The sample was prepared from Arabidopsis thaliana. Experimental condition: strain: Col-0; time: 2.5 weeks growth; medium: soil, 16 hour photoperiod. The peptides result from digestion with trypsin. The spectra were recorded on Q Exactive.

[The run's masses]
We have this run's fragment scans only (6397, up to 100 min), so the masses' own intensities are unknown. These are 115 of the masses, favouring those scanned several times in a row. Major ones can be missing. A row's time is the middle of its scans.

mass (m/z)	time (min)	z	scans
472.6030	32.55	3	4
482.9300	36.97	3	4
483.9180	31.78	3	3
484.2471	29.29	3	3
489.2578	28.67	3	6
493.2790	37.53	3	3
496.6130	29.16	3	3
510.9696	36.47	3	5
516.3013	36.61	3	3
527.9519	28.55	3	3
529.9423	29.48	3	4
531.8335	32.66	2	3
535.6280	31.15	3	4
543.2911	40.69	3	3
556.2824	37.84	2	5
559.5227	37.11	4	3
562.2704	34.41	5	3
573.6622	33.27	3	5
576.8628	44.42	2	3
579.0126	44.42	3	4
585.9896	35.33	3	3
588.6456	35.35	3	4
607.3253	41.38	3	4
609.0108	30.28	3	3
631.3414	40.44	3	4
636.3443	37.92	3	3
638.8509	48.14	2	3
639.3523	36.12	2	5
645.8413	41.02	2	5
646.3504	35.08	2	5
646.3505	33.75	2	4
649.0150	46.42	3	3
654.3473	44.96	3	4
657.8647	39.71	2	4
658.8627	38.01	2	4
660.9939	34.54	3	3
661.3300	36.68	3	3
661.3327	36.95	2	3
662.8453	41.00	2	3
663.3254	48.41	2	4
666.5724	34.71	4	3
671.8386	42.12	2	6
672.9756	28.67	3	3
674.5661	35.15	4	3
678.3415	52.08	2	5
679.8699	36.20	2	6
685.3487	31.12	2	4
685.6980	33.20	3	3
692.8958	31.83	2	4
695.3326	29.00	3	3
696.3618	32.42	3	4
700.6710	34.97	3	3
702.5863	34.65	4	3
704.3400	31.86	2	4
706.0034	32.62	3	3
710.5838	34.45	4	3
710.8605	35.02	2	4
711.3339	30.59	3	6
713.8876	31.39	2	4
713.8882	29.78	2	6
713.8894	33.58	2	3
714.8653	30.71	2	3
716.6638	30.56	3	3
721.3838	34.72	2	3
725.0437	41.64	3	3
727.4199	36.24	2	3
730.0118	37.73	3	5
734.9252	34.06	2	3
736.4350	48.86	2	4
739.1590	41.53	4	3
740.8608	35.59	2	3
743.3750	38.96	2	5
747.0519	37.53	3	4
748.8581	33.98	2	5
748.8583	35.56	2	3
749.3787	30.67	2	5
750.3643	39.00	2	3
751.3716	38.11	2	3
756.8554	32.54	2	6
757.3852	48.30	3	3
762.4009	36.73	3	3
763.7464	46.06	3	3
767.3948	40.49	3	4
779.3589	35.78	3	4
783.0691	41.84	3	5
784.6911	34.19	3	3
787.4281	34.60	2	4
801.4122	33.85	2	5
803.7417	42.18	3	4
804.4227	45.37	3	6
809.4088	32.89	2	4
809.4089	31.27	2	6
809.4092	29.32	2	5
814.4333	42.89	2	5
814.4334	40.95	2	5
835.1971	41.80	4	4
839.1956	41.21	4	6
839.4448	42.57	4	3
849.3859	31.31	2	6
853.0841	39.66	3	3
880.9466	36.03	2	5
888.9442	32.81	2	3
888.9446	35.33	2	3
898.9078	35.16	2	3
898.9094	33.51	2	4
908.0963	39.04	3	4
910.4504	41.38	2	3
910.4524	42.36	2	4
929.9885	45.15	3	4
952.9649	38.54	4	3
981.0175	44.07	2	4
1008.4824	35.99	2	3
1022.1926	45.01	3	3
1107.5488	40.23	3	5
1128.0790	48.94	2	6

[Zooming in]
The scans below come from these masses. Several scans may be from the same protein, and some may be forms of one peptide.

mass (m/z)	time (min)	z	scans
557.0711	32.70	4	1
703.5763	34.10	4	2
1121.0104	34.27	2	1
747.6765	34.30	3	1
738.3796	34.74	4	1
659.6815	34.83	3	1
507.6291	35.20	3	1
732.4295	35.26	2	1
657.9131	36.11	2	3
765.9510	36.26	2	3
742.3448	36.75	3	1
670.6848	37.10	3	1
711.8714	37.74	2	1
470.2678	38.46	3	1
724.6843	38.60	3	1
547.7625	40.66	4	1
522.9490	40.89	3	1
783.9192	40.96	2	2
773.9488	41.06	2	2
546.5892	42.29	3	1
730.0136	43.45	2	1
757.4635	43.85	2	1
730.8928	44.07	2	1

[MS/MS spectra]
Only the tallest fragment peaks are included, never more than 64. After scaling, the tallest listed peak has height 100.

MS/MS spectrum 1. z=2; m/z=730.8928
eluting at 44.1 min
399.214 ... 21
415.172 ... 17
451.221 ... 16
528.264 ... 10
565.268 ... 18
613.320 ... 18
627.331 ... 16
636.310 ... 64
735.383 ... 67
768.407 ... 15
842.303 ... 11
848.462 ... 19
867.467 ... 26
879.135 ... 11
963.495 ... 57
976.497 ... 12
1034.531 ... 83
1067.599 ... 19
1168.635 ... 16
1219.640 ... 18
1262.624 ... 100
Top candidate: LQGQVSSGASSIAQK [40%]
Peak identities:
| m/z | ion |
|---|---|
| 1034.531 | y11 |
| 848.462 | y9 |
| 613.320 | b6 |
| 1219.640 | y13 |

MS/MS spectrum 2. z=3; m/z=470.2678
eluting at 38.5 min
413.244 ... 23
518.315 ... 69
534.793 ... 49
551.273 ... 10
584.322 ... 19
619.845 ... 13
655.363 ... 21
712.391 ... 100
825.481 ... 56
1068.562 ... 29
Top candidate: GIAVGWLGHPVFR [99%]
Peak identities:
| m/z | ion |
|---|---|
| 712.391 | y6 |
| 518.315 | y4 |
| 825.481 | y7 |
| 534.793 | y9++ |
| 1068.562 | y9 |
| 413.244 | y7++ |
| 655.363 | y5 |
| 584.322 | b6 |
| 619.845 | y11++ |

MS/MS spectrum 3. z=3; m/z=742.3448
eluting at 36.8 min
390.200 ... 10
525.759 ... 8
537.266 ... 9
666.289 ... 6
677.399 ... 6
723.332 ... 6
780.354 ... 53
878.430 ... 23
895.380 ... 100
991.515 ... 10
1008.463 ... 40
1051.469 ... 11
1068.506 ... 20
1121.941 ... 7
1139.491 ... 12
Top candidate: GLASGLNGQNSSMIDGGEFDGAK [90%]
Peak identities:
| m/z | ion |
|---|---|
| 895.380 | y9 |
| 780.354 | y8 |
| 1008.463 | y10 |
| 1068.506 | b12-H2O |
| 390.200 | y4 |
| 537.266 | y5 |
| 723.332 | y7 |

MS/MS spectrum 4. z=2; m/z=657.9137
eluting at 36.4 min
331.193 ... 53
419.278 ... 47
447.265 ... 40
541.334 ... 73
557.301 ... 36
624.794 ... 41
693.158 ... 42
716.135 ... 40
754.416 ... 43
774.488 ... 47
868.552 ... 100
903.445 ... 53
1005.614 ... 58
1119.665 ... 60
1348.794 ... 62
Top candidate: PVIHTLLPLSPK [85%]
Peak identities:
| m/z | ion |
|---|---|
| 868.552 | y8 |
| 541.334 | y5 |
| 1005.614 | y9 |
| 331.193 | y3 |
| 774.488 | b7 |
| 419.278 | a4 |
| 447.265 | b4 |

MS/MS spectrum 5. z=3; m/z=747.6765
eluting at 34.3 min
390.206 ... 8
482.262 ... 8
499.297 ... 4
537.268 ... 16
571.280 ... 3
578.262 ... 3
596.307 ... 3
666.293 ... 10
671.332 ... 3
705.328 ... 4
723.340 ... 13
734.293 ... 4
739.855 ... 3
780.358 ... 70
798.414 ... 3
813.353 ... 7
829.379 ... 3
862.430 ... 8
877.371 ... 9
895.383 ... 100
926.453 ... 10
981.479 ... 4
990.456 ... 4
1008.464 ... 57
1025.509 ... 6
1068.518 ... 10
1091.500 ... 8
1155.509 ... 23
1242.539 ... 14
Against scan 3, the neutral mass is about 16.00 Da heavier. The peaks in common include that scan's y4, y5, y7, y8, y9 and y10.
Top candidate: GLASGLNGQNSSM[Oxidation]IDGGEFDGAK [90%]
Peak identities:
| m/z | ion |
|---|---|
| 895.383 | y9 |
| 780.358 | y8 |
| 1008.464 | y10 |
| 1155.509 | y11 |
| 537.268 | y5 |
| 1242.539 | y12 |
| 723.340 | y7 |
| 1068.518 | b12-H2O |
| 877.371 | y9-H2O |
| 390.206 | y4 |
| 705.328 | y7-H2O |
| 981.479 | b11-H2O |
| 990.456 | y10-H2O |
| 499.297 | b6 |
| 578.262 | y11++ |
| 798.414 | b9 |
| 596.307 | b7-NH3 |

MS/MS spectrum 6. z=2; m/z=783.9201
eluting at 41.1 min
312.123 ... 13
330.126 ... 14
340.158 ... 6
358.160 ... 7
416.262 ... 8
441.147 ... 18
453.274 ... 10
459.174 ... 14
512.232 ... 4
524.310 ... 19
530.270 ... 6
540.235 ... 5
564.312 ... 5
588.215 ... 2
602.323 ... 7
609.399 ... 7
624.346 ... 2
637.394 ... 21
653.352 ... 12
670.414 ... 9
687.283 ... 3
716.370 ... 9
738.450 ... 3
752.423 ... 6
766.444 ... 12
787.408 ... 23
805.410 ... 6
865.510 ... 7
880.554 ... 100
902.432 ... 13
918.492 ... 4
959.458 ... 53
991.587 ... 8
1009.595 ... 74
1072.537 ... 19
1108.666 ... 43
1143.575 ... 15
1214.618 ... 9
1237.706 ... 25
Top candidate: EAEEVEPILEALPK [90%]
Peak identities:
| m/z | ion |
|---|---|
| 880.554 | y8 |
| 1009.595 | y9 |
| 1108.666 | y10 |
| 1237.706 | y11 |
| 637.394 | int PILEAL |
| 524.310 | int PILEA |
| 459.174 | b4 |
| 330.126 | b3 |
| 312.123 | b3-H2O |
| 453.274 | int EPIL |
| 670.414 | y6 |
| 991.587 | y9-H2O |
| 358.160 | int EEV |
| 540.235 | b5-H2O |
| 687.283 | b6 |
Further peaks fit a co-eluting peptide: VQLAETYLSQAALGDANADAIGR (3+, m/z 783.07): y4 416.262, y6 602.323, y7 716.370, y8 787.408, b7 805.410, y9 902.432, b8 918.492, y10 959.458, y11 1072.537, y12 1143.575, y13 1214.618

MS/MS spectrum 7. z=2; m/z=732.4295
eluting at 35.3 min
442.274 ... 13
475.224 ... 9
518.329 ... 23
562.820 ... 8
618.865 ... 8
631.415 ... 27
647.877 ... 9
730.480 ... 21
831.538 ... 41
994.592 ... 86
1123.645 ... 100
Top candidate: GLGLEYTVISVGKK [99%]
Peak identities:
| m/z | ion |
|---|---|
| 1123.645 | y10 |
| 994.592 | y9 |
| 831.538 | y8 |
| 631.415 | y6 |
| 518.329 | y5 |
| 730.480 | y7 |
| 618.865 | y11++ |

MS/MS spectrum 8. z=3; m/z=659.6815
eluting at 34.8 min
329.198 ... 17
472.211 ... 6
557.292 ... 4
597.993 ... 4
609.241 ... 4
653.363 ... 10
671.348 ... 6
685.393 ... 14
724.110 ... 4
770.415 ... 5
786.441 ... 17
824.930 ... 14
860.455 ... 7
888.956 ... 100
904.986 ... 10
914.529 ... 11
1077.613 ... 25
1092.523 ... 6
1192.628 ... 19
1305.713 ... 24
Top candidate: SLGADEVLDYKTPEGAALK [99%]
Peak identities:
| m/z | ion |
|---|---|
| 888.956 | y17++ |
| 1077.613 | y10 |
| 1305.713 | y12 |
| 1192.628 | y11 |
| 786.441 | y8 |
| 685.393 | y7 |
| 824.930 | y15++ |
| 914.529 | y9 |
| 653.363 | y12++ |
| 860.455 | y16++ |

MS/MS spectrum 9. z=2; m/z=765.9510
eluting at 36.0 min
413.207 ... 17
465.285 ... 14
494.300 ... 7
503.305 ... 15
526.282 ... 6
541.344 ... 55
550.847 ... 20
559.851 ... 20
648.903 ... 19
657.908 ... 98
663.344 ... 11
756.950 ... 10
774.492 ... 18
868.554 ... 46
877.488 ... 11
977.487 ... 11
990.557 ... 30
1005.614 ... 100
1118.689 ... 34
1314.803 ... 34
Relative to scan 4, the neutral mass is about 216.07 Da heavier. Shared peaks include that scan's y5, y8 and y9. Moved by the same mass: that scan's b4 to 663.344 (b6 here), b7 to 990.557 (b9 here).
Top candidate: SEPVIHTLLPLSPK [90%]
Peak identities:
| m/z | ion |
|---|---|
| 1005.614 | y9 |
| 657.908 | y12++ |
| 541.344 | y5 |
| 868.554 | y8 |
| 1314.803 | y12 |
| 1118.689 | y10 |
| 990.557 | b9 |
| 550.847 | y10-H2O++ |
| 559.851 | y10++ |
| 648.903 | y12-H2O++ |
| 413.207 | b4 |
| 503.305 | y9++ |
| 877.488 | b8 |
| 663.344 | b6 |
| 756.950 | precursor-H2O++ |
| 494.300 | y9-H2O++ |
| 526.282 | b5 |

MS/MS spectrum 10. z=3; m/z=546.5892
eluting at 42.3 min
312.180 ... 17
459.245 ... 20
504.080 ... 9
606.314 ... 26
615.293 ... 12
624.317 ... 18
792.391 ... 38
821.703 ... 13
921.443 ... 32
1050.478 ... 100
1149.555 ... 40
Top candidate: NYNPVEEWFFHR [99%]
Peak identities:
| m/z | ion |
|---|---|
| 1050.478 | y7 |
| 1149.555 | y8 |
| 792.391 | y5 |
| 921.443 | y6 |
| 606.314 | y4 |
| 459.245 | y3 |
| 312.180 | y2 |
| 615.293 | y9-NH3++ |

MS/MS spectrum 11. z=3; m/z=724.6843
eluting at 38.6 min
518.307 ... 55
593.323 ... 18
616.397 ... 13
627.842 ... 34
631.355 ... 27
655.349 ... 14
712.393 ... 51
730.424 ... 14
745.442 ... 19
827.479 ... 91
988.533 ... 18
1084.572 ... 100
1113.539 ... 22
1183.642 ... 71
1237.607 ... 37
Top candidate: AGSMDNGDGIAVGW[Oxidation]LGHPVFR [40%]
Peak identities:
| m/z | ion |
|---|---|
| 1084.572 | y9 |
| 1183.642 | y10 |
| 518.307 | y4 |
| 712.393 | y6 |
| 627.842 | y11++ |

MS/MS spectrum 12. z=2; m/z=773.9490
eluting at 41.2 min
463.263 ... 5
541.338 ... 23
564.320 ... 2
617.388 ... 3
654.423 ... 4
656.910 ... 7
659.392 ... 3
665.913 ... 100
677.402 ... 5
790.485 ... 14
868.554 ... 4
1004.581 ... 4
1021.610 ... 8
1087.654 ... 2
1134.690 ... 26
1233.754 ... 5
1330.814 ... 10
Against scan 9, the neutral mass is about 16.00 Da heavier. Shared peaks include scan 9's y5 and y8. Shifted by that mass, divided by the ion's charge: scan 9's y9 to 1021.610, y10 to 1134.690, y12 to 1330.814, y12++ to 665.913.
Top candidate: SEPVIH[Oxidation]TLLPLSPK [90%]
Peak identities:
| m/z | ion |
|---|---|
| 665.913 | y12++ |
| 1134.690 | y10 |
| 541.338 | y5 |
| 1330.814 | y12 |
| 1021.610 | y9 |
| 656.910 | y12-H2O++ |
| 677.402 | int PVIH[Oxidation]TL |
| 1233.754 | y11 |
| 654.423 | y6 |
| 868.554 | y8 |
| 1004.581 | y9-NH3 |
| 617.388 | y11++ |
| 564.320 | int PVIH[Oxidation]T |

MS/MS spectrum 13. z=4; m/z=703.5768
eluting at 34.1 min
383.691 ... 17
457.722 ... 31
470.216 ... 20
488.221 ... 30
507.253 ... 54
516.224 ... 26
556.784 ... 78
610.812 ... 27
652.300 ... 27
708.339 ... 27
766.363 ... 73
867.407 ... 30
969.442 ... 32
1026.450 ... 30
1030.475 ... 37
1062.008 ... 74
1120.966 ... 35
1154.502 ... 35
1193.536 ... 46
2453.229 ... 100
Top candidate: unassigned

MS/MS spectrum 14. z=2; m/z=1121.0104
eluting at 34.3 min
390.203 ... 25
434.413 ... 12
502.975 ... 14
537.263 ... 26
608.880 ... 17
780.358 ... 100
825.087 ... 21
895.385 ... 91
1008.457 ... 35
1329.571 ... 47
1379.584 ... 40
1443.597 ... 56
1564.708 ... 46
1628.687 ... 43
The same neutral mass as scan 5, in a different charge state and at about the same time. Recurring here: that scan's y4, y5, y8, y9 and y10.
Top candidate: GLASGLNGQNSSM[Oxidation]IDGGEFDGAK [90%]
Peak identities:
| m/z | ion |
|---|---|
| 780.358 | y8 |
| 895.385 | y9 |
| 1443.597 | y14 |
| 1329.571 | y13 |
| 1628.687 | y16 |
| 1008.457 | y10 |
| 537.263 | y5 |
| 390.203 | y4 |

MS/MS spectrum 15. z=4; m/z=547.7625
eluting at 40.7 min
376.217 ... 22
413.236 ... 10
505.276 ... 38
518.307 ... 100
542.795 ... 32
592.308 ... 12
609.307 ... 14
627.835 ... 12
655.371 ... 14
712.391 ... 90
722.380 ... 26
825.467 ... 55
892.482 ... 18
Top candidate: AGSM[Oxidation]DNGDGIAVGW[Oxidation]LGHPVFR [40%]
Peak identities:
| m/z | ion |
|---|---|
| 518.307 | y4 |
| 712.391 | y6 |
| 825.467 | y7 |
| 542.795 | y9++ |
| 609.307 | y17+++ |
| 655.371 | y5 |
| 627.835 | y11++ |
| 413.236 | y7++ |

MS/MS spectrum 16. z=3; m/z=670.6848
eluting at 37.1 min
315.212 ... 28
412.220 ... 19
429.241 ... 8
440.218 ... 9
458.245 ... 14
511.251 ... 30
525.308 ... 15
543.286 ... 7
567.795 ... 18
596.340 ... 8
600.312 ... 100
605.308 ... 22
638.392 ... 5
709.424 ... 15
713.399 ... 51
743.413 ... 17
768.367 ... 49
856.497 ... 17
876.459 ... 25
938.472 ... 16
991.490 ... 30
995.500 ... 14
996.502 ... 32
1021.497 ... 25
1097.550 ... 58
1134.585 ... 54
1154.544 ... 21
Top candidate: IPEK[Carbamidomethyl]LAFYDYIGNNPAK [50%]; [Carbamidomethyl]-IPEKLAFYDYIGNNPAK [15%]; IPE[Carbamidomethyl]KLAFYDYIGNNPAK [10%]
The site of the modification is ambiguous.
Peak identities for the leading candidate:
| m/z | ion |
|---|---|
| 600.312 | y6 |
| 1134.585 | b9 |
| 713.399 | y7 |
| 991.490 | y9 |
| 876.459 | y8 |
| 1154.544 | y10 |
| 412.220 | y4-NH3 |
| 567.795 | b9++ |
| 856.497 | b7 |
| 743.413 | int PEK[Carbamidomethyl]LAF |
| 525.308 | b4 |
| 709.424 | b6 |
| 596.340 | int PEK[Carbamidomethyl]LA |
| 429.241 | y4 |
| 543.286 | y5 |
| 638.392 | b5 |

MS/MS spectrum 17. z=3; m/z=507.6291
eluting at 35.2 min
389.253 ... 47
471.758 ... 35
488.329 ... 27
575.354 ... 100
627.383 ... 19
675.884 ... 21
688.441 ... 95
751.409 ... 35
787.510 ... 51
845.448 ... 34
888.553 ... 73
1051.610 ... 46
Relative to scan 7, this peptide measures about 57.02 Da heavier. Moved by the same mass: that scan's y5 to 575.354, y6 to 688.441, y7 to 787.510, y8 to 888.553, y9 to 1051.610.
Top candidate: GLGLEYTVISVGK[Carbamidomethyl]K [65%]; GLGLEYTVISVGKK[Carbamidomethyl] [5%]
The site of the modification is ambiguous.
Peak identities for the leading candidate:
| m/z | ion |
|---|---|
| 575.354 | y5 |
| 688.441 | y6 |
| 888.553 | y8 |
| 787.510 | y7 |
| 389.253 | y3 |
| 1051.610 | y9 |
| 488.329 | y4 |
| 675.884 | y12++ |

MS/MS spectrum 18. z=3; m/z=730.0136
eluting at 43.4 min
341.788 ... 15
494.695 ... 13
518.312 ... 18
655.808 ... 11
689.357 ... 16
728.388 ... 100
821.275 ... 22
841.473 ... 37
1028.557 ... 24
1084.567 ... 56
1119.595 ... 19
Top candidate: AGSM[Oxidation]DNGDGIAVGWLGH[Oxidation]PVFR [40%]
Peak identities:
| m/z | ion |
|---|---|
| 728.388 | y6 |
| 1084.567 | y9 |
| 841.473 | y7 |
| 821.275 | b9 |
| 518.312 | y4 |

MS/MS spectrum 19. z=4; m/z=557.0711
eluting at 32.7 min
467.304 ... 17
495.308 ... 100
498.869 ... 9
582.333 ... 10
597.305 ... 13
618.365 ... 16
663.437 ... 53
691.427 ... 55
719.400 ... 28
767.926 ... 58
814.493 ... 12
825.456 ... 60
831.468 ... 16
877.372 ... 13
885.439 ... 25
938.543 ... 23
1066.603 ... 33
Top candidate: AGRPIPVPNSGIQISQLGH[Carbamidomethyl]VK [35%]
Peak identities:
| m/z | ion |
|---|---|
| 495.308 | b5 |
| 825.456 | y7 |
| 767.926 | y14++ |
| 691.427 | b7 |
| 663.437 | a7 |
| 1066.603 | y9 |
| 719.400 | y13++ |
| 938.543 | y8 |
| 618.365 | int PIPVPN |
| 597.305 | int PNSGIQ |

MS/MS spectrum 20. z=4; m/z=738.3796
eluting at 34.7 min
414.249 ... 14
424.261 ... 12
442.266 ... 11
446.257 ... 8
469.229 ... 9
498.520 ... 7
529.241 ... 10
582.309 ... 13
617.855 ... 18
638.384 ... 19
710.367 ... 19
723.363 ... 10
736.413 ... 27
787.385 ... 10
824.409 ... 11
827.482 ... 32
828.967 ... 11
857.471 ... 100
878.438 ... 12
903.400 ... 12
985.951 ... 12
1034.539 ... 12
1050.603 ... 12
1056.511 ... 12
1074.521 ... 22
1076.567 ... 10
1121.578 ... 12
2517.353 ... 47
Top candidate: LM[Oxidation]HALQYNSYGGGAAGLEHVQVPVPTPK [90%]
Peak identities:
| m/z | ion |
|---|---|
| 857.471 | y18++ |
| 736.413 | y14++ |
| 1074.521 | b9 |
| 638.384 | y6 |
| 710.367 | b6 |
| 582.309 | b5 |
| 424.261 | y4-H2O |
| 1056.511 | b9-H2O |
| 442.266 | y4 |
| 828.967 | y17++ |
| 529.241 | b9-NH3++ |
| 469.229 | b4 |

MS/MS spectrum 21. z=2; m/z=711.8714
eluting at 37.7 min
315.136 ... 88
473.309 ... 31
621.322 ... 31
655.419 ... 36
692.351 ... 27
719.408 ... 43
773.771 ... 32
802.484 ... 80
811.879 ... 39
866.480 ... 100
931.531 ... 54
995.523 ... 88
Top candidate: AENLEFM[Oxidation]VNLVK [90%]
Peak identities:
| m/z | ion |
|---|---|
| 866.480 | y7 |
| 995.523 | y8 |
| 802.484 | y7-CH4SO |
| 931.531 | y8-CH4SO |
| 719.408 | y6 |
| 655.419 | y6-CH4SO |
| 473.309 | y4 |

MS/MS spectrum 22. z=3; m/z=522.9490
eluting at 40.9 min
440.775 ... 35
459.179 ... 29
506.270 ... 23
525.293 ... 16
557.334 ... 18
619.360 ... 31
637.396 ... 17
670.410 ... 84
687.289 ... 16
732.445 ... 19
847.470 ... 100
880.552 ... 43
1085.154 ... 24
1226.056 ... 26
Same neutral mass as scan 6, in a different charge state and at about the same time. The peaks in common include scan 6's b4, b6, y6 and y8.
Top candidate: EAEEVEPILEALPK [90%]
Peak identities:
| m/z | ion |
|---|---|
| 670.410 | y6 |
| 880.552 | y8 |
| 440.775 | y8++ |
| 619.360 | y11++ |
| 459.179 | b4 |
| 557.334 | y5 |
| 637.396 | int PILEAL |
| 687.289 | b6 |

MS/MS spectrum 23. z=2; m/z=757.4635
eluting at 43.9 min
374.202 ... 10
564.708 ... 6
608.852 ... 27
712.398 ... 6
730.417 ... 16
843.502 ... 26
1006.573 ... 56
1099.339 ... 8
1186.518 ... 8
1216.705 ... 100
Top candidate: ALLPLYLNSQILR [90%]
Peak identities:
| m/z | ion |
|---|---|
| 1216.705 | y10 |
| 1006.573 | y8 |
| 608.852 | y10++ |
| 843.502 | y7 |
| 730.417 | y6 |
| 712.398 | y6-H2O |

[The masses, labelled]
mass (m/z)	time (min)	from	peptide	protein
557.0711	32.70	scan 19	AGRPIPVPNSGIQISQLGH[Carbamidomethyl]VK (only a guess)	CSP41B, if the peptide is right
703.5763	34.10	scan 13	unknown	-
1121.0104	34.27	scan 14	GLASGLNGQNSSM[Oxidation]IDGGEFDGAK	PORC
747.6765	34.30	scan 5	GLASGLNGQNSSM[Oxidation]IDGGEFDGAK	PORC
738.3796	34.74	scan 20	LM[Oxidation]HALQYNSYGGGAAGLEHVQVPVPTPK	CEQORH
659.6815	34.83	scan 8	SLGADEVLDYKTPEGAALK	CEQORH
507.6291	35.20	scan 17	GLGLEYTVISVGK[Carbamidomethyl]K (uncertain)	ATPC1, if the peptide is right
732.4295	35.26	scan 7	GLGLEYTVISVGKK	ATPC1
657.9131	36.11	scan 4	PVIHTLLPLSPK	ATPC1
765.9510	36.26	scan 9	SEPVIHTLLPLSPK	ATPC1
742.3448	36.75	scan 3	GLASGLNGQNSSMIDGGEFDGAK	PORC
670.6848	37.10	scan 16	IPEK[Carbamidomethyl]LAFYDYIGNNPAK (only a guess)	psbB, if the peptide is right
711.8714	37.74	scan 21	AENLEFM[Oxidation]VNLVK	CEQORH
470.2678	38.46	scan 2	GIAVGWLGHPVFR	psbB
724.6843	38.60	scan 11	AGSMDNGDGIAVGW[Oxidation]LGHPVFR (only a guess)	psbB, if the peptide is right
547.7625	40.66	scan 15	AGSM[Oxidation]DNGDGIAVGW[Oxidation]LGHPVFR (only a guess)	psbB, if the peptide is right
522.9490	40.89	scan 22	EAEEVEPILEALPK	CSP41B
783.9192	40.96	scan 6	EAEEVEPILEALPK	CSP41B
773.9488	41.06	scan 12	SEPVIH[Oxidation]TLLPLSPK	ATPC1
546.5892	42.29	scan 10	NYNPVEEWFFHR	CSP41B
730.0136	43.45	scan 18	AGSM[Oxidation]DNGDGIAVGWLGH[Oxidation]PVFR (only a guess)	psbB, if the peptide is right
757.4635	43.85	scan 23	ALLPLYLNSQILR	ATPC1
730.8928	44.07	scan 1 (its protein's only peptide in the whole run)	LQGQVSSGASSIAQK (only a guess)	PAT, if the peptide is right (rests on one peptide)

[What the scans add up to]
- Scans 4, 7, 9, 12 and 23: 4 peptides of ATP synthase gamma chain 1, chloroplastic (ATPC1, Q01908). These scans cover residues 159-172, 232-245 and 303-315 of its 373 residues. Scan 17 may belong here too.
- Scans 6, 10 and 22: 2 peptides of Chloroplast stem-loop binding protein of 41 kDa b, chloroplastic (CSP41B, Q9SA52). These scans cover residues 141-154 and 217-228 of its 378 residues. Scan 19 may belong here too.
- Scans 8, 20 and 21: 3 peptides of Chloroplast envelope quinone oxidoreductase homolog (CEQORH, Q9SV68). These scans cover residues 5-32, 197-215 and 281-292 of its 329 residues.